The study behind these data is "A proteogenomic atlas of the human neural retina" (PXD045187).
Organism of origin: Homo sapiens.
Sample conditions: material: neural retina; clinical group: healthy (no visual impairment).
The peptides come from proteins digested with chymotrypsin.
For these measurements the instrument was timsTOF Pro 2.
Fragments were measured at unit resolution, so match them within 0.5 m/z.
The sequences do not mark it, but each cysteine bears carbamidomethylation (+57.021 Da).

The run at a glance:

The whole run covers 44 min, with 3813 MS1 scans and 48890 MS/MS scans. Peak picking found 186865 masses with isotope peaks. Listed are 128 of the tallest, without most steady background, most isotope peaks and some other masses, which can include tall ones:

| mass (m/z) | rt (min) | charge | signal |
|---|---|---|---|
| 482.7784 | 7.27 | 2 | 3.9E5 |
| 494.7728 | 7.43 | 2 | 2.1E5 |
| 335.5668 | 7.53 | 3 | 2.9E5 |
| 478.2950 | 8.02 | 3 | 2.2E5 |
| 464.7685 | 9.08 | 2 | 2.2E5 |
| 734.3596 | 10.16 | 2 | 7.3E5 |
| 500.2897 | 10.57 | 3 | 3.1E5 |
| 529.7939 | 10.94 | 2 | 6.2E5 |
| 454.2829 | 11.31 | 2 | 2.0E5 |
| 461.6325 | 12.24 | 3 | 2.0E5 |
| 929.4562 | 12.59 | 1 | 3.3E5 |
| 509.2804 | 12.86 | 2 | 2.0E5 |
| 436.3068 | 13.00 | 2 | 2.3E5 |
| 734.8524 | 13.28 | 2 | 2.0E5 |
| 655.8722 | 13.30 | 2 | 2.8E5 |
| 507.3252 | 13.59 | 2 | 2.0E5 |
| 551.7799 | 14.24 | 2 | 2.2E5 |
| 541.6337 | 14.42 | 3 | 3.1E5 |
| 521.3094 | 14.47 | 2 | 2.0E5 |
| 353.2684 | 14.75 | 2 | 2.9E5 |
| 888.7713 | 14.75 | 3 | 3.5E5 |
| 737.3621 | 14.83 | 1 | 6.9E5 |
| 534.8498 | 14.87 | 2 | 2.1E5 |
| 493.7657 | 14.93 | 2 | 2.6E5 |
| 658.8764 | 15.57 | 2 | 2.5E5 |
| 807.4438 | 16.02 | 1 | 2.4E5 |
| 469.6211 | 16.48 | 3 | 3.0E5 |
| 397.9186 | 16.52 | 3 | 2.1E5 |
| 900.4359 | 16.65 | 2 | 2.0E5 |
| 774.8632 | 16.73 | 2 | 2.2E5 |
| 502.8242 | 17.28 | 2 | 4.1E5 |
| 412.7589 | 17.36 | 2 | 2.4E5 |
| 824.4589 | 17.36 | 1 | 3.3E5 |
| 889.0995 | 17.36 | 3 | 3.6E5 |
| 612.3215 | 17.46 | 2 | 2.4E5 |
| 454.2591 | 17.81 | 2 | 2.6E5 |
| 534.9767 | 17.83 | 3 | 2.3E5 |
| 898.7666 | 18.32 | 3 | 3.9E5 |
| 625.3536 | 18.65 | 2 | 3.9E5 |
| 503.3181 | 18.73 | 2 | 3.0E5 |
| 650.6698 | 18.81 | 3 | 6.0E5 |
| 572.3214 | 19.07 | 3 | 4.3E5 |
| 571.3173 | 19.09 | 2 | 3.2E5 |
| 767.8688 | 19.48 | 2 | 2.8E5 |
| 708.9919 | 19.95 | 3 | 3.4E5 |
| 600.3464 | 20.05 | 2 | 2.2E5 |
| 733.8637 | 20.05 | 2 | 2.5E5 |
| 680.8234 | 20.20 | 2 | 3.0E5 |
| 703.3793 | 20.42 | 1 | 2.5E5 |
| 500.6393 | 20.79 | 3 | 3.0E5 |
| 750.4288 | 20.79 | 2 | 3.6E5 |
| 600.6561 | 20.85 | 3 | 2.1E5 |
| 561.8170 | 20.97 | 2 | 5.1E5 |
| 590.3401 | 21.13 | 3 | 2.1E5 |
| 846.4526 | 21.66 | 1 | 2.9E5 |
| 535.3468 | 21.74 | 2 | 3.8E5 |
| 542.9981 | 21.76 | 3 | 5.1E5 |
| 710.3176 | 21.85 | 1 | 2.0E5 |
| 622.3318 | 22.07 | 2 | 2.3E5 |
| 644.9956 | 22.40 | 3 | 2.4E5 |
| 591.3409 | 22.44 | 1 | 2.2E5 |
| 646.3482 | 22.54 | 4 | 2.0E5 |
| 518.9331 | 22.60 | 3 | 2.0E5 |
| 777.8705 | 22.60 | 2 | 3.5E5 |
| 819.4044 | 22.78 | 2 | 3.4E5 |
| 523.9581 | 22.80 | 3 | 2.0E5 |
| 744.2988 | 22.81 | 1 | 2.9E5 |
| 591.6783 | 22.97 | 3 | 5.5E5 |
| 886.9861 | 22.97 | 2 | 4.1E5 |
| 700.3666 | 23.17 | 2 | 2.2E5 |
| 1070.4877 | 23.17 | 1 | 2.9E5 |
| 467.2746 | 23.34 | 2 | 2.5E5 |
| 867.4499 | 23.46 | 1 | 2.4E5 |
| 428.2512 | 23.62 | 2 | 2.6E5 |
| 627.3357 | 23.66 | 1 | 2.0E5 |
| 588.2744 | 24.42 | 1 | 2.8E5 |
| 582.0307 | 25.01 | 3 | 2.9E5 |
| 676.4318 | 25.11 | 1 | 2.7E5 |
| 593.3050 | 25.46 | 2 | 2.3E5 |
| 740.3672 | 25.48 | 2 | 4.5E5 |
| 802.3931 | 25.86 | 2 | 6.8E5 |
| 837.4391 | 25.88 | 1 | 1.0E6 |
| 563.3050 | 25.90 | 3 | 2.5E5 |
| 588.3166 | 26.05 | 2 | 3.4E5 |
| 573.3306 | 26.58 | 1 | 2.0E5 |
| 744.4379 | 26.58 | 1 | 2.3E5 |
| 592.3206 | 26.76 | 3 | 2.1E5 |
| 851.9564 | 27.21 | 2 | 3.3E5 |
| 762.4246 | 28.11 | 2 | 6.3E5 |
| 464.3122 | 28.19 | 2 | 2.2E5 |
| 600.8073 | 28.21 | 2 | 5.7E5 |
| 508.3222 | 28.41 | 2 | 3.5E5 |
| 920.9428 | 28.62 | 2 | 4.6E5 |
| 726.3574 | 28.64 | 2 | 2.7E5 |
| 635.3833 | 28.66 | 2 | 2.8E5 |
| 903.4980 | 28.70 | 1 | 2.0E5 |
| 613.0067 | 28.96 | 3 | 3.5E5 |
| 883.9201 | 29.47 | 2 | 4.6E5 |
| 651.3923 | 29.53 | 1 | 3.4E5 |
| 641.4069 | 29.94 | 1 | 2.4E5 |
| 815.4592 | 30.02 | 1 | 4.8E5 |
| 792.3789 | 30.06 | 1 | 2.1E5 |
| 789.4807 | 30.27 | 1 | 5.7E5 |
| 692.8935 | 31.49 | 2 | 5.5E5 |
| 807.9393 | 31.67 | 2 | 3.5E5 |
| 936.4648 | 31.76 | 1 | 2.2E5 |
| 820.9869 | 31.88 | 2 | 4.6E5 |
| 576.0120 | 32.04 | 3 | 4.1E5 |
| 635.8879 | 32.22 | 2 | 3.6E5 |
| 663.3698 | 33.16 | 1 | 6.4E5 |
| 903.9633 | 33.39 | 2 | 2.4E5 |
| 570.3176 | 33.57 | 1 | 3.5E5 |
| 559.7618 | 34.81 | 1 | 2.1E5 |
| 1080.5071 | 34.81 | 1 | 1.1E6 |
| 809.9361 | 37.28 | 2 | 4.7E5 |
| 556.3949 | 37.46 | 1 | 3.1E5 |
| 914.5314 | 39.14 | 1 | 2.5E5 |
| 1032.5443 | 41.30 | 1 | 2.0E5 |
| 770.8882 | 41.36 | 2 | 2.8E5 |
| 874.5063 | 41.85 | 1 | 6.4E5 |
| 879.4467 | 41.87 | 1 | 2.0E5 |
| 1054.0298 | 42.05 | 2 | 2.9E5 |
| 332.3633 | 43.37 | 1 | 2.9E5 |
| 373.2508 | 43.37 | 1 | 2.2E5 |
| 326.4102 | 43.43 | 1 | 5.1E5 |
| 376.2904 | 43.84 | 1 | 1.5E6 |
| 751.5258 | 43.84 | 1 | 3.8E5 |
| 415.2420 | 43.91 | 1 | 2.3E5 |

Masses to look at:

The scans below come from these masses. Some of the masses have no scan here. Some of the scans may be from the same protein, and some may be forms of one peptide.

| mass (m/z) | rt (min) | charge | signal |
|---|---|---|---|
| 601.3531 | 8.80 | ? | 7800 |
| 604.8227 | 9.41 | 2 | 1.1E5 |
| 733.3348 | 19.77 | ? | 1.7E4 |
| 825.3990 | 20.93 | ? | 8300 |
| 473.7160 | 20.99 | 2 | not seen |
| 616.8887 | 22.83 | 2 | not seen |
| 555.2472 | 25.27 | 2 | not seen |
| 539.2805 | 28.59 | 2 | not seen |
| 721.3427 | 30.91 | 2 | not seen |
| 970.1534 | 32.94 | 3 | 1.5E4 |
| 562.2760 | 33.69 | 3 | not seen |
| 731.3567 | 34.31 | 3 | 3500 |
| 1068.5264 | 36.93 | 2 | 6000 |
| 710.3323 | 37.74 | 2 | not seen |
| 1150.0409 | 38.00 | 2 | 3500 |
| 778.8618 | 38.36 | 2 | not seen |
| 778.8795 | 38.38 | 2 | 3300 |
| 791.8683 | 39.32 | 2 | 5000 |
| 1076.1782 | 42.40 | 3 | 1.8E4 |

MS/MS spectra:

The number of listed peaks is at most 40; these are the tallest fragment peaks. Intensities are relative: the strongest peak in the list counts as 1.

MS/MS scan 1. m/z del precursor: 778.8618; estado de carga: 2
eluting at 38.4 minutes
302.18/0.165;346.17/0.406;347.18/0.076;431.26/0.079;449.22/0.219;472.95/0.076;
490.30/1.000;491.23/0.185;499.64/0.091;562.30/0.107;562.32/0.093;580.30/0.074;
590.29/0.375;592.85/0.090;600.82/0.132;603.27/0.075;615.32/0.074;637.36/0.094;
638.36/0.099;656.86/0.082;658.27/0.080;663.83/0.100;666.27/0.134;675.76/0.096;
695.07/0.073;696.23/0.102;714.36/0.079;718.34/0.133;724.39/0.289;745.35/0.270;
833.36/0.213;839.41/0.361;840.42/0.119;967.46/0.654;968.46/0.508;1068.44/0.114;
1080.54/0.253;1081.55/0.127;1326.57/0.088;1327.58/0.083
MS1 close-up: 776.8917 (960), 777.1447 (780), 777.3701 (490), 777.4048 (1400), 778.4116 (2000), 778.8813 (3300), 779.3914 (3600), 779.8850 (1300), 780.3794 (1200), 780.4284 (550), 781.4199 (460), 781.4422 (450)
Assignments: 490.30 = y4, 637.36 = y5, 724.39 = y6, 839.41 = y7, 967.46 = y8, 1080.54 = y9, 1326.57 = y11, 663.83 = y11^2, 346.17 = b3, 590.29 = b5, 718.34 = b6, 833.36 = b7, 449.22 = a4, 562.30 = a5, 491.23 = y4 isotope, 840.42 = y7 isotope, 968.46 = y8 isotope, 1081.55 = y9 isotope, 1327.58 = y11 isotope
Sequence: MVDMLQDSFPARF
Certainty: 0.99
Protein: Retinaldehyde-binding protein 1 (RLBP1, P12271)

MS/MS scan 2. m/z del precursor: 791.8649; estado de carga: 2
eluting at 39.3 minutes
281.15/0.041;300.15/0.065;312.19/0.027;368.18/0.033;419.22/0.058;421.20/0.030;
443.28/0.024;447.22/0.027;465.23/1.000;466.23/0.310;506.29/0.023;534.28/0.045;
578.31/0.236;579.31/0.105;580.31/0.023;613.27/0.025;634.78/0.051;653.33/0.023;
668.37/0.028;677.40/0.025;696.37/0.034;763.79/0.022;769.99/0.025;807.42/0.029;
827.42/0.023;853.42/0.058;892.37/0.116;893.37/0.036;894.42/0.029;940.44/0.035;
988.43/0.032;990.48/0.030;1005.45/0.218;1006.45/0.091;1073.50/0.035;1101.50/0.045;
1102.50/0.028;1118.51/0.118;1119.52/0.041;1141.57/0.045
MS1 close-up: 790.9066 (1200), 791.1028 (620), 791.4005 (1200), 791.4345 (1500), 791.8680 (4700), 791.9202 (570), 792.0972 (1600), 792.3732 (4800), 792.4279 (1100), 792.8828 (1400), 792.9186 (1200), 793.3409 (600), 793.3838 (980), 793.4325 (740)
Assignments: 281.15 = y2, 368.18 = y3, 465.23 = y4, 578.31 = y5, 421.20 = b3, 534.28 = b4, 892.37 = b7, 1005.45 = b8, 1118.51 = b9, 447.22 = y4-H2O, 988.43 = b8-NH3, 1101.50 = b9-NH3, 506.29 = a4, 466.23 = y4 isotope, 579.31 = y5 isotope, 893.37 = b7 isotope, 1006.45 = b8 isotope, 1102.50 = b9-NH3 isotope, 1119.52 = b9 isotope
Sequence: YQEIDENILPSDF
Certainty: 0.99
Protein: Retinaldehyde-binding protein 1 (RLBP1, P12271)

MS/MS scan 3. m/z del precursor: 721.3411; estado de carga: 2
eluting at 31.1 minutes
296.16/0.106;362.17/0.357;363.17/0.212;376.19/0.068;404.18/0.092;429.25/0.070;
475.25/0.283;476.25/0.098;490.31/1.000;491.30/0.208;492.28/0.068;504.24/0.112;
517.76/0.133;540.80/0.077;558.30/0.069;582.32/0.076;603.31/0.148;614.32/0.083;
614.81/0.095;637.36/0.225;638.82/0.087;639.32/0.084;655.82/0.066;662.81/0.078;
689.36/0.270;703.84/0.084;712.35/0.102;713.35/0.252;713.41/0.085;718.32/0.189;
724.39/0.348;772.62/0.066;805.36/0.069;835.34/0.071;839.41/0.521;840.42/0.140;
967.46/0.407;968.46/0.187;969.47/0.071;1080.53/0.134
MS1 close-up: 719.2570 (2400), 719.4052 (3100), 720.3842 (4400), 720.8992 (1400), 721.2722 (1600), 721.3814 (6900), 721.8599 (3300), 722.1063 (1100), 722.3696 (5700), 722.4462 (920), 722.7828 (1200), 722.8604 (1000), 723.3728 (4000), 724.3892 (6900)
Relative to scan 1, this peptide measures about 115.04 Da lighter. Recurring here: that scan's y4, y5, y6, y7, y8 and y9. Moved by the same mass: that scan's b5 to 475.25 (b4 here), b6 to 603.31 (b5 here), b7 to 718.32 (b6 here).
Assignments: 490.31 = y4, 637.36 = y5, 724.39 = y6, 839.41 = y7, 967.46 = y8, 1080.53 = y9, 540.80 = y9^2, 614.32 = y10^2, 362.17 = b3, 475.25 = b4, 603.31 = b5, 718.32 = b6, 805.36 = b7, 638.82 = b11^2, 376.19 = y3-NH3, 662.81 = y11-H2O^2, 712.35 = precursor-H2O^2, 476.25 = b4 isotope, 491.30 = y4 isotope, 840.42 = y7 isotope, 968.46 = y8 isotope
Sequence: VDM[+15.9949]LQDSFPARF
Certainty: 0.99
Protein: Retinaldehyde-binding protein 1 (RLBP1, P12271)

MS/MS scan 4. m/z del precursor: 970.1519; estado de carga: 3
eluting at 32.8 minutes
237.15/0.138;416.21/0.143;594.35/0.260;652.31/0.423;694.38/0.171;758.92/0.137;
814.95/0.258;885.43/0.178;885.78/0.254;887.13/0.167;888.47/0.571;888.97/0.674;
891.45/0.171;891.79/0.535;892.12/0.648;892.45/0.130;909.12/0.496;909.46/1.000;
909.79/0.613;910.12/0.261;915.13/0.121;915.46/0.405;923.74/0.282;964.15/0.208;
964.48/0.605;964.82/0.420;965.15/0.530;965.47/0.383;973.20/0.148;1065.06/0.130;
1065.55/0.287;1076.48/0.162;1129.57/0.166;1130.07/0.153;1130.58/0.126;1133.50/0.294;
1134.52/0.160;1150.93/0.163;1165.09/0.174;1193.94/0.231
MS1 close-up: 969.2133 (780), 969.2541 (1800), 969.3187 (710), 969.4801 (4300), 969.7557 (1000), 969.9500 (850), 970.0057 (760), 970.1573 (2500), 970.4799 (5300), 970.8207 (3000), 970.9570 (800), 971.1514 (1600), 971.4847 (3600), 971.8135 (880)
Assignments: 237.15 = y2, 652.31 = y6, 1076.48 = y10, 1133.50 = y11, 594.35 = b12^2, 694.38 = b14^2, 814.95 = b16^2, 888.47 = b17^2, 1065.55 = b21^2, 1129.57 = b22^2, 1165.09 = b23^2, 891.79 = b26^3, 915.46 = b27^3, 964.48 = precursor-H2O^3, 1134.52 = y11 isotope
Sequence: GGTLPKYDGKAVAEQLFGPQAQAENTAF
Certainty: 0.90
Protein: Retinaldehyde-binding protein 1 (RLBP1, P12271)

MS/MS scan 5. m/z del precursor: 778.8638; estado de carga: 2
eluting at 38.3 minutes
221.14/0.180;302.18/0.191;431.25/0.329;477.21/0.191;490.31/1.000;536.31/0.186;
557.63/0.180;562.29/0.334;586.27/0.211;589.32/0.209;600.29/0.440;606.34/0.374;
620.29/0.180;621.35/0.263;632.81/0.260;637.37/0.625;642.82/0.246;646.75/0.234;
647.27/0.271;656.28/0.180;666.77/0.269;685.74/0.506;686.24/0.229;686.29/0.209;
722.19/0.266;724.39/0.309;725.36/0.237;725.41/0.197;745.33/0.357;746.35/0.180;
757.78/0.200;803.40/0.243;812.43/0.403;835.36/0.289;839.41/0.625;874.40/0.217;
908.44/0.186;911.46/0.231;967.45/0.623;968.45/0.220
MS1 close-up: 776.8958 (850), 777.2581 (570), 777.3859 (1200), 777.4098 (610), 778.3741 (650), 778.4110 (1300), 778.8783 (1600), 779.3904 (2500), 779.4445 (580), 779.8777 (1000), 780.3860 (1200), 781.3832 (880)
Same precursor as scan 1 and at about the same time. Shared peaks include scan 1's y4, y5, y6, y7 and y8.
Assignments: 490.31 = y4, 637.37 = y5, 724.39 = y6, 839.41 = y7, 967.45 = y8, 606.34 = y10^2, 477.21 = b4, 620.29 = y5-NH3, 562.29 = a5, 968.45 = y8 isotope
Sequence: MVDMLQDSFPARF
Certainty: 0.99
Protein: Retinaldehyde-binding protein 1 (RLBP1, P12271)

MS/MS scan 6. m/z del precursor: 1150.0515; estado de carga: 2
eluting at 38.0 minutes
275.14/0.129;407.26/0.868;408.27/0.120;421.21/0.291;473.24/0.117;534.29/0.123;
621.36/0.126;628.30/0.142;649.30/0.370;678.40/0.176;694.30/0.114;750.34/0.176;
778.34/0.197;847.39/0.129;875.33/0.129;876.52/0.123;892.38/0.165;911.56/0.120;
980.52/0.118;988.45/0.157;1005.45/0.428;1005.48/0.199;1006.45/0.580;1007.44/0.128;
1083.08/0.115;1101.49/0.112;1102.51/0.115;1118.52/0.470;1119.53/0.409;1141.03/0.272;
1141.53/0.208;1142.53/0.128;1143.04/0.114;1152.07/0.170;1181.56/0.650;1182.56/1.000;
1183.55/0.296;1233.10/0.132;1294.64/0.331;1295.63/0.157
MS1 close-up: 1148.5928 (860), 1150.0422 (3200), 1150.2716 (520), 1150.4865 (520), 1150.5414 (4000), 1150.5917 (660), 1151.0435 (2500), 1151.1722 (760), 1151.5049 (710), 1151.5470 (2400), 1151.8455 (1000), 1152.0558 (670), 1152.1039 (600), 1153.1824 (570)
Compared with scan 2, the neutral mass is about 716.37 Da heavier. The peaks in common include that scan's b3, b4, b7, b8 and b9. Moved by the same mass: scan 2's y4 to 1181.56 (y11 here), y5 to 1294.64 (y12 here).
Assignments: 407.26 = y3, 621.36 = y5, 678.40 = y6, 1181.56 = y11, 1294.64 = y12, 421.21 = b3, 534.29 = b4, 649.30 = b5, 778.34 = b6, 892.38 = b7, 1005.45 = b8, 1118.52 = b9, 980.52 = y9-NH3, 275.14 = b2-NH3, 875.33 = b7-NH3, 988.45 = b8-NH3, 1101.49 = b9-NH3, 750.34 = a6, 1141.03 = precursor-H2O^2, 408.27 = y3 isotope, 1119.53 = b9 isotope, 1295.63 = y12 isotope
Sequence: YQEIDENILPSDFGGTLPKY
Certainty: 0.99
Protein: Retinaldehyde-binding protein 1 (RLBP1, P12271)

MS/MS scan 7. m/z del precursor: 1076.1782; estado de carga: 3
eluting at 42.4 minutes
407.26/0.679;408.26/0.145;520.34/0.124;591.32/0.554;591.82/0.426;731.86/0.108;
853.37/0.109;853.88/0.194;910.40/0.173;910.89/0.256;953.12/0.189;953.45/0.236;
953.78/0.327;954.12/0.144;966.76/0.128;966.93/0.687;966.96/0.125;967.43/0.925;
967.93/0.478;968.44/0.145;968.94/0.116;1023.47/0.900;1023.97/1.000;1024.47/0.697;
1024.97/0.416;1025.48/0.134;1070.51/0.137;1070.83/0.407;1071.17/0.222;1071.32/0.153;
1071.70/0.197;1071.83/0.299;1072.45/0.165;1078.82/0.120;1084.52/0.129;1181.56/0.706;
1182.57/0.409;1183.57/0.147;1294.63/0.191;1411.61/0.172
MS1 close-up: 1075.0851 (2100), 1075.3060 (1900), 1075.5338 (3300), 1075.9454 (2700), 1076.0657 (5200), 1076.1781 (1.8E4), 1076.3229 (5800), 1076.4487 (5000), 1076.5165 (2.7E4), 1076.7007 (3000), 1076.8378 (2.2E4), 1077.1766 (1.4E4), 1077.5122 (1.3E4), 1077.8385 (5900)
Relative to scan 6, this peptide measures about 927.42 Da heavier. Shared peaks include scan 6's y3, y11 and y12.
Assignments: 407.26 = y3, 520.34 = y4, 1084.52 = y10, 1181.56 = y11, 591.32 = y11^2, 1294.63 = y12, 853.37 = b15^2, 967.43 = b17^2, 1023.97 = b18^2, 910.40 = b16^2 or b9-H2O, 1070.51 = precursor-H2O^3, 408.26 = y3 isotope, 1182.57 = y11 isotope
Sequence: VHGDDLSGFYQEIDENILPSDFGGTLPKY
Certainty: 0.90
Protein: Retinaldehyde-binding protein 1 (RLBP1, P12271)

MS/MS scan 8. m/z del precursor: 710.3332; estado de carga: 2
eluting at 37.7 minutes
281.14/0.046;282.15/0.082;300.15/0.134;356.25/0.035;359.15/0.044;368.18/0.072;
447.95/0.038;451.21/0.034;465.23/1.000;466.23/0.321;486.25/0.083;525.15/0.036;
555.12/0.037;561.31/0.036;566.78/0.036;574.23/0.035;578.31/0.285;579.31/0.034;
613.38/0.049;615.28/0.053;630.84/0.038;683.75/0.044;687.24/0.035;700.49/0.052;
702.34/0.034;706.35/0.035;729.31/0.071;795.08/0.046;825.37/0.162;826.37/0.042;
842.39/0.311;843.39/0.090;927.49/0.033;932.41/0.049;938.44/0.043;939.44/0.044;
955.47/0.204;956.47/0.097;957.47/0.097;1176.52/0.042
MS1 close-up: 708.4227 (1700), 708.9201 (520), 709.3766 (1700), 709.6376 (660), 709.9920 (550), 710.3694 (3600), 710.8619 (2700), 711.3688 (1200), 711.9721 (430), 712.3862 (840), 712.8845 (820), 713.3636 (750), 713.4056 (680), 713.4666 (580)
Compared with scan 2, the neutral mass is about 163.06 Da lighter. Shared peaks include scan 2's y2, y3, y4 and y5. Shifted by that mass: scan 2's b7 to 729.31 (b6 here), b8 to 842.39 (b7 here), b9 to 955.47 (b8 here).
Assignments: 281.14 = y2, 368.18 = y3, 465.23 = y4, 578.31 = y5, 486.25 = b4, 615.28 = b5, 729.31 = b6, 842.39 = b7, 955.47 = b8, 561.31 = y5-NH3, 825.37 = b7-NH3, 938.44 = b8-NH3, 927.49 = a8, 466.23 = y4 isotope, 579.31 = y5 isotope, 826.37 = b7-NH3 isotope, 843.39 = b7 isotope, 956.47 = b8 isotope
Sequence: QEIDENILPSDF
Certainty: 0.99
Protein: Retinaldehyde-binding protein 1 (RLBP1, P12271)

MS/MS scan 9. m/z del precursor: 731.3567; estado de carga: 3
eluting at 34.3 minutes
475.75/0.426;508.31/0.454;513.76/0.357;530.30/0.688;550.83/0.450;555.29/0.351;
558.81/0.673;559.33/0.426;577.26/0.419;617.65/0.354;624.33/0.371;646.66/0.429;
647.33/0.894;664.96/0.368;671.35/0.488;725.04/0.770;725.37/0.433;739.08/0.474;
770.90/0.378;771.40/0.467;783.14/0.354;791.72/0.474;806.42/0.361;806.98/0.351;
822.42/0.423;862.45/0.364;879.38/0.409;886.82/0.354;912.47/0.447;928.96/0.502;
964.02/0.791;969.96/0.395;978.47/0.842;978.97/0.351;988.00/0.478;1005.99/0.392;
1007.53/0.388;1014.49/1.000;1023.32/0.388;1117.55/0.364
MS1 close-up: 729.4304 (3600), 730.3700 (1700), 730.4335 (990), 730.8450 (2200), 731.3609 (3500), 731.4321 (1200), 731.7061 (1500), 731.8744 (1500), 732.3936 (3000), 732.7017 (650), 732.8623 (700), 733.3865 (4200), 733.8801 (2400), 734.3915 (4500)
Compared with scan 4, this peptide measures about 716.39 Da lighter. Moved by the same mass, divided by the ion's charge: scan 4's b17^2 to 530.30 (b10^2 here), b22^2 to 770.90 (b15^2 here), b23^2 to 806.42 (b16^2 here).
Assignments: 912.47 = b9, 530.30 = b10^2, 558.81 = b11^2, 770.90 = b15^2, 806.42 = b16^2, 978.47 = b19^2, 1014.49 = b20^2, 671.35 = b7 or b13^2, 725.37 = precursor-H2O^3
Sequence: DGKAVAEQLFGPQAQAENTAF
Certainty: 0.90
Protein: Retinaldehyde-binding protein 1 (RLBP1, P12271)

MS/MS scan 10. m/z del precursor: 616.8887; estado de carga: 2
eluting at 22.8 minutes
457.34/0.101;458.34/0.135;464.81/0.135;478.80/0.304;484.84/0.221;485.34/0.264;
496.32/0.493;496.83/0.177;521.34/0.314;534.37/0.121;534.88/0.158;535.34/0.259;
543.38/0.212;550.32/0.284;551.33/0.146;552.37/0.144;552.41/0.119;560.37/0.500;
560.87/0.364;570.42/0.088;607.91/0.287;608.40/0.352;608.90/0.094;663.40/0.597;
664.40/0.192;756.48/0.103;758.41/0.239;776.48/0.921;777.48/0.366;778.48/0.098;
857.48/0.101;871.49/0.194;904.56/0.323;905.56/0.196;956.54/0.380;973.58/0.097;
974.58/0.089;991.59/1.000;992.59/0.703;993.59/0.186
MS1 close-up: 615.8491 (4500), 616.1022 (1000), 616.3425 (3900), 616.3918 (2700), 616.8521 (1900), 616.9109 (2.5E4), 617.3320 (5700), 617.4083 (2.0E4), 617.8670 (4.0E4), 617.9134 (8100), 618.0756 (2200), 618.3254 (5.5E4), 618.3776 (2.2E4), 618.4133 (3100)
Assignments: 550.32 = y4, 663.40 = y5, 776.48 = y6, 904.56 = y7, 991.59 = y8, 496.32 = y8^2, 560.37 = y9^2, 457.34 = b4, 570.42 = b5, 758.41 = y6-H2O, 973.58 = y8-H2O, 607.91 = precursor-H2O^2, 664.40 = y5 isotope, 777.48 = y6 isotope, 905.56 = y7 isotope, 992.59 = y8 isotope
Sequence: LKSKLLERVF
Certainty: 0.99
Protein: Retinaldehyde-binding protein 1 (RLBP1, P12271)

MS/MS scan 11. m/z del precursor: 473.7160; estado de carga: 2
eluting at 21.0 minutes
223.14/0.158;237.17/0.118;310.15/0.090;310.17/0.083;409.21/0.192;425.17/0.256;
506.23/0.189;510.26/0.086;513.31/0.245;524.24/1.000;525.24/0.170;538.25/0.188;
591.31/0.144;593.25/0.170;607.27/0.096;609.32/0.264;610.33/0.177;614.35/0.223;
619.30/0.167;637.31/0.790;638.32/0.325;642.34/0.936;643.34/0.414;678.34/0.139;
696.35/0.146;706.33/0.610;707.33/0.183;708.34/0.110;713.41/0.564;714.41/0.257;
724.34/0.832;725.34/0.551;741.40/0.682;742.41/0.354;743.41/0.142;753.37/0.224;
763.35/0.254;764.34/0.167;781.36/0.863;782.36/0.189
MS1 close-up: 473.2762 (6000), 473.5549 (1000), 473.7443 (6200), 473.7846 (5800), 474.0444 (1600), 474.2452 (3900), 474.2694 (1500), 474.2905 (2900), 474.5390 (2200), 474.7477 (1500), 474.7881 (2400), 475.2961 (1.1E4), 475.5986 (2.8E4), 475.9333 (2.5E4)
Assignments: 223.14 = y2, 310.15 = y3, 538.25 = y5, 237.17 = b2, 409.21 = b4, 524.24 = b5, 637.31 = b6, 724.34 = b7, 781.36 = b8, 506.23 = b5-H2O, 619.30 = b6-H2O, 706.33 = b7-H2O, 763.35 = b8-H2O, 609.32 = a6, 696.35 = a7, 753.37 = a8, 525.24 = b5 isotope, 638.32 = b6 isotope, 707.33 = b7-H2O isotope, 782.36 = b8 isotope
Sequence: VHGDDLSGF
Certainty: 0.99
Protein: Retinaldehyde-binding protein 1 (RLBP1, P12271)

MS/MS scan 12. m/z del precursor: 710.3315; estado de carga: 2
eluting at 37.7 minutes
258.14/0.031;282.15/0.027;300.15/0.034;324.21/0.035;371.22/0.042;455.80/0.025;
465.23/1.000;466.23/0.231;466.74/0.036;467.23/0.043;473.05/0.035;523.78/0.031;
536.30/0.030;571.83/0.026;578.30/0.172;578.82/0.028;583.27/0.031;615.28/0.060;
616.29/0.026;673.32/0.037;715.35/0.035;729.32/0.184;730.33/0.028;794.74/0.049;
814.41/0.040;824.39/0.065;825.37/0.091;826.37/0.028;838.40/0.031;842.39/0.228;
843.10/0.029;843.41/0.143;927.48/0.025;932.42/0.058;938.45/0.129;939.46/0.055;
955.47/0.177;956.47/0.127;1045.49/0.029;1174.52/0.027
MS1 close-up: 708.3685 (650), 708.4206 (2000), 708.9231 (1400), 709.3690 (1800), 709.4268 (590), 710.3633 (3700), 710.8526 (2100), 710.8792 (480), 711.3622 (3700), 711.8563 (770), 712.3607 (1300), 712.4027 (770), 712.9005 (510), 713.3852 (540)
Same precursor as scan 8 and at about the same time. The peaks in common include scan 8's b5, b6, b7, b8, y4 and y5.
Assignments: 465.23 = y4, 578.30 = y5, 258.14 = b2, 371.22 = b3, 615.28 = b5, 729.32 = b6, 842.39 = b7, 955.47 = b8, 673.32 = y6-H2O, 824.39 = b7-H2O, 825.37 = b7-NH3, 938.45 = b8-NH3, 814.41 = a7, 927.48 = a8, 466.23 = y4 isotope, 616.29 = b5 isotope, 730.33 = b6 isotope, 826.37 = b7-NH3 isotope, 939.46 = b8-NH3 isotope, 956.47 = b8 isotope
Sequence: QEIDENILPSDF
Certainty: 0.99
Protein: Retinaldehyde-binding protein 1 (RLBP1, P12271)

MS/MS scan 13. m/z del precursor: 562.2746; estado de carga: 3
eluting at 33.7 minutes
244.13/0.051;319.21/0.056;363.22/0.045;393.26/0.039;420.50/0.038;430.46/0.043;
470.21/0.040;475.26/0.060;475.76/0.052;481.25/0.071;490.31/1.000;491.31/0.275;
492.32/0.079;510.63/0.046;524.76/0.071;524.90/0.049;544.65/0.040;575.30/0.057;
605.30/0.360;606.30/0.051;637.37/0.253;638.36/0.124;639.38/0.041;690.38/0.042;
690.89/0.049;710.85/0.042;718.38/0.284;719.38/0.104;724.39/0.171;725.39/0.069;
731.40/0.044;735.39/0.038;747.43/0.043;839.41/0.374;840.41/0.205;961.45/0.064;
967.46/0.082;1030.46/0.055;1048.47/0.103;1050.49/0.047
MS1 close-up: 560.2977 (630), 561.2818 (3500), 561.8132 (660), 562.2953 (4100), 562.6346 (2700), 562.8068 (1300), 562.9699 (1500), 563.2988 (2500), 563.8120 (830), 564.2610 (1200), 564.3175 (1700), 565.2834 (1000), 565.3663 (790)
Relative to scan 5, this peptide measures about 128.09 Da heavier. The peaks in common include that scan's y4, y5, y6, y7 and y8. Moved by the same mass: that scan's b4 to 605.30 (b5 here).
Assignments: 393.26 = y3, 490.31 = y4, 637.37 = y5, 319.21 = y5^2, 724.39 = y6, 839.41 = y7, 967.46 = y8, 605.30 = b5, 718.38 = b6, 961.45 = b8, 481.25 = b8^2, 1048.47 = b9, 524.76 = b9^2, 475.26 = y8-H2O^2, 1030.46 = b9-H2O, 690.38 = a6, 491.31 = y4 isotope, 638.36 = y5 isotope, 719.38 = b6 isotope, 725.39 = y6 isotope, 840.41 = y7 isotope
Sequence: KMVDMLQDSFPARF
Certainty: 0.99
Protein: Retinaldehyde-binding protein 1 (RLBP1, P12271)

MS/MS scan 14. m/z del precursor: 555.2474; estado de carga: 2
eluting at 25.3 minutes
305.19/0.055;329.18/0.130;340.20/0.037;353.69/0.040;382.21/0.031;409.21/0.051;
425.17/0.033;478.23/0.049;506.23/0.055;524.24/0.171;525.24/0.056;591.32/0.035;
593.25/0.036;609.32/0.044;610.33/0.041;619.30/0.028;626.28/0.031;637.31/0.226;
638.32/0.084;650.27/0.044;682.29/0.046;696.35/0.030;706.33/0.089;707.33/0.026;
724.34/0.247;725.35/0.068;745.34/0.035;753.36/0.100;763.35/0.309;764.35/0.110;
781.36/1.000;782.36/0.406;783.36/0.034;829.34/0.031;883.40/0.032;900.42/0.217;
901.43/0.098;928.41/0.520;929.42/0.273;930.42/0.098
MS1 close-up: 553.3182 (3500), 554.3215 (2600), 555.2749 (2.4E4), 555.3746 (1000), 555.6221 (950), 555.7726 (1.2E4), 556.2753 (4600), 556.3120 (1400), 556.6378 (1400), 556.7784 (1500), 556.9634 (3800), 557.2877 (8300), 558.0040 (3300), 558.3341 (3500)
Against scan 11, this peptide measures about 163.06 Da heavier. Shared peaks include that scan's b4, b5, b6, b7 and b8.
Assignments: 329.18 = y2, 409.21 = b4, 524.24 = b5, 637.31 = b6, 724.34 = b7, 781.36 = b8, 928.41 = b9, 506.23 = b5-H2O, 619.30 = b6-H2O, 706.33 = b7-H2O, 763.35 = b8-H2O, 609.32 = a6, 696.35 = a7, 753.36 = a8, 900.42 = a9, 525.24 = b5 isotope, 638.32 = b6 isotope, 707.33 = b7-H2O isotope, 725.35 = b7 isotope, 764.35 = b8-H2O isotope, 782.36 = b8 isotope, 929.42 = b9 isotope
Sequence: VHGDDLSGFY
Certainty: 0.99
Protein: Retinaldehyde-binding protein 1 (RLBP1, P12271)

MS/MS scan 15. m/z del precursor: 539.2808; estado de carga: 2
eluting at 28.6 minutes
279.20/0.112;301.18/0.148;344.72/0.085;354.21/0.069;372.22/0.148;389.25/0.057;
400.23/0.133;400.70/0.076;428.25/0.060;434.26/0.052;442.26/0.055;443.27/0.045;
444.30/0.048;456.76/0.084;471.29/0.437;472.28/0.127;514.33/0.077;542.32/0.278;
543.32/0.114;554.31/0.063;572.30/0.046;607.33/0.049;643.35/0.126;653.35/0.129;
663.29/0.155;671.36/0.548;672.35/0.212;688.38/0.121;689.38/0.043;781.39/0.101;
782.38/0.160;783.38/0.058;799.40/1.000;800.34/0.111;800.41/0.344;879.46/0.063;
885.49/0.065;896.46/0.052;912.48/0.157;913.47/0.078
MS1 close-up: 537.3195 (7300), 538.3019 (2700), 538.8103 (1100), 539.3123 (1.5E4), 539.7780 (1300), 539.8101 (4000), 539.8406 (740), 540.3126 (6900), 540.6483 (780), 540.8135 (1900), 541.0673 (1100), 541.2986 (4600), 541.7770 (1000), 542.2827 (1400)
Assignments: 279.20 = y2, 607.33 = y5, 301.18 = b3, 372.22 = b4, 471.29 = b5, 542.32 = b6, 671.36 = b7, 799.40 = b8, 400.23 = b8^2, 912.48 = b9, 456.76 = b9^2, 389.25 = y3-H2O, 688.38 = y6-H2O, 444.30 = y8-H2O^2, 354.21 = b4-H2O, 653.35 = b7-H2O, 781.39 = b8-H2O, 782.38 = b8-NH3, 514.33 = a6, 643.35 = a7, 472.28 = b5 isotope, 543.32 = b6 isotope, 672.35 = b7 isotope, 783.38 = b8-NH3 isotope, 800.34 = b8 isotope, 913.47 = b9 isotope
Sequence: DGKAVAEQLF
Certainty: 0.98
Protein: Retinaldehyde-binding protein 1 (RLBP1, P12271)

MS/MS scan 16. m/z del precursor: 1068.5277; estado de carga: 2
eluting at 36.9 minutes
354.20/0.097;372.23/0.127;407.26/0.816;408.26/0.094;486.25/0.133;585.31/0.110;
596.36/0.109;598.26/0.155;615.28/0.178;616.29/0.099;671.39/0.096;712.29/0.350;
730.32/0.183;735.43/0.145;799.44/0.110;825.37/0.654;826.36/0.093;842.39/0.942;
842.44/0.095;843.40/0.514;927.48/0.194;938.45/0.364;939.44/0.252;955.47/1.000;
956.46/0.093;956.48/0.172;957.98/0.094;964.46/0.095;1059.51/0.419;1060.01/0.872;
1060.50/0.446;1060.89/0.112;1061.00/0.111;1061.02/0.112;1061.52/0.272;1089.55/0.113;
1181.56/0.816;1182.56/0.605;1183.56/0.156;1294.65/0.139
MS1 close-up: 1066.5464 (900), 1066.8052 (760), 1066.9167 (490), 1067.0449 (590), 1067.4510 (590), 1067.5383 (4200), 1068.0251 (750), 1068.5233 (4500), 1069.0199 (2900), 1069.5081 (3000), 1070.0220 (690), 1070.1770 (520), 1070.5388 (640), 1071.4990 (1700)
Against scan 6, the neutral mass is about 163.05 Da lighter. The peaks in common include scan 6's y3, y11 and y12. Moved by the same mass: that scan's b5 to 486.25 (b4 here), b6 to 615.28 (b5 here), b8 to 842.39 (b7 here), b9 to 955.47 (b8 here).
Assignments: 407.26 = y3, 735.43 = y7, 1181.56 = y11, 1294.65 = y12, 486.25 = b4, 615.28 = b5, 842.39 = b7, 955.47 = b8, 354.20 = b3-NH3, 598.26 = b5-NH3, 712.29 = b6-NH3, 825.37 = b7-NH3, 938.45 = b8-NH3, 927.48 = a8, 1060.01 = precursor-H2O^2, 1060.50 = precursor-NH3^2, 408.26 = y3 isotope, 826.36 = b7-NH3 isotope, 939.44 = b8-NH3 isotope, 956.46 = b8 isotope, 1182.56 = y11 isotope
Sequence: QEIDENILPSDFGGTLPKY
Certainty: 0.90
Protein: Retinaldehyde-binding protein 1 (RLBP1, P12271)

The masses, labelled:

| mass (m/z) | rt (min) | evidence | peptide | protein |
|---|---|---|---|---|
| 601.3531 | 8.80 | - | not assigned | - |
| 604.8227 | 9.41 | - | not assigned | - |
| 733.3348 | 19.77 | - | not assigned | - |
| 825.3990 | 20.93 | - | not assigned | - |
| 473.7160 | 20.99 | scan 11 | VHGDDLSGF | RLBP1 |
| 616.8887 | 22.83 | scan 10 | LKSKLLERVF | RLBP1 |
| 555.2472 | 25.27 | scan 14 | VHGDDLSGFY | RLBP1 |
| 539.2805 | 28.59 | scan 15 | DGKAVAEQLF | RLBP1 |
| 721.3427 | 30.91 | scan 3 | VDM[+15.9949]LQDSFPARF | RLBP1 |
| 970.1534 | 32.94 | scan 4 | GGTLPKYDGKAVAEQLFGPQAQAENTAF | RLBP1 |
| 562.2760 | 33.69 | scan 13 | KMVDMLQDSFPARF | RLBP1 |
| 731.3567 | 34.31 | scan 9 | DGKAVAEQLFGPQAQAENTAF | RLBP1 |
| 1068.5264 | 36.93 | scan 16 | QEIDENILPSDFGGTLPKY | RLBP1 |
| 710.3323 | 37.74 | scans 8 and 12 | QEIDENILPSDF | RLBP1 |
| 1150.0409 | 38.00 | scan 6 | YQEIDENILPSDFGGTLPKY | RLBP1 |
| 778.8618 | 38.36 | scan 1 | MVDMLQDSFPARF | RLBP1 |
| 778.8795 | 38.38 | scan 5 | MVDMLQDSFPARF | RLBP1 |
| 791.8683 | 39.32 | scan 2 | YQEIDENILPSDF | RLBP1 |
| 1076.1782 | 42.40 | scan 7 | VHGDDLSGFYQEIDENILPSDFGGTLPKY | RLBP1 |

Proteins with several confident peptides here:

- Scans 1, 2, 3, 4, 5, 6, 7, 8, 9, 10, 11, 12, 13, 14, 15 and 16: 14 peptides of Retinaldehyde-binding protein 1 (RLBP1, P12271). These scans cover residues 222-235 and 258-317 of its 317 residues.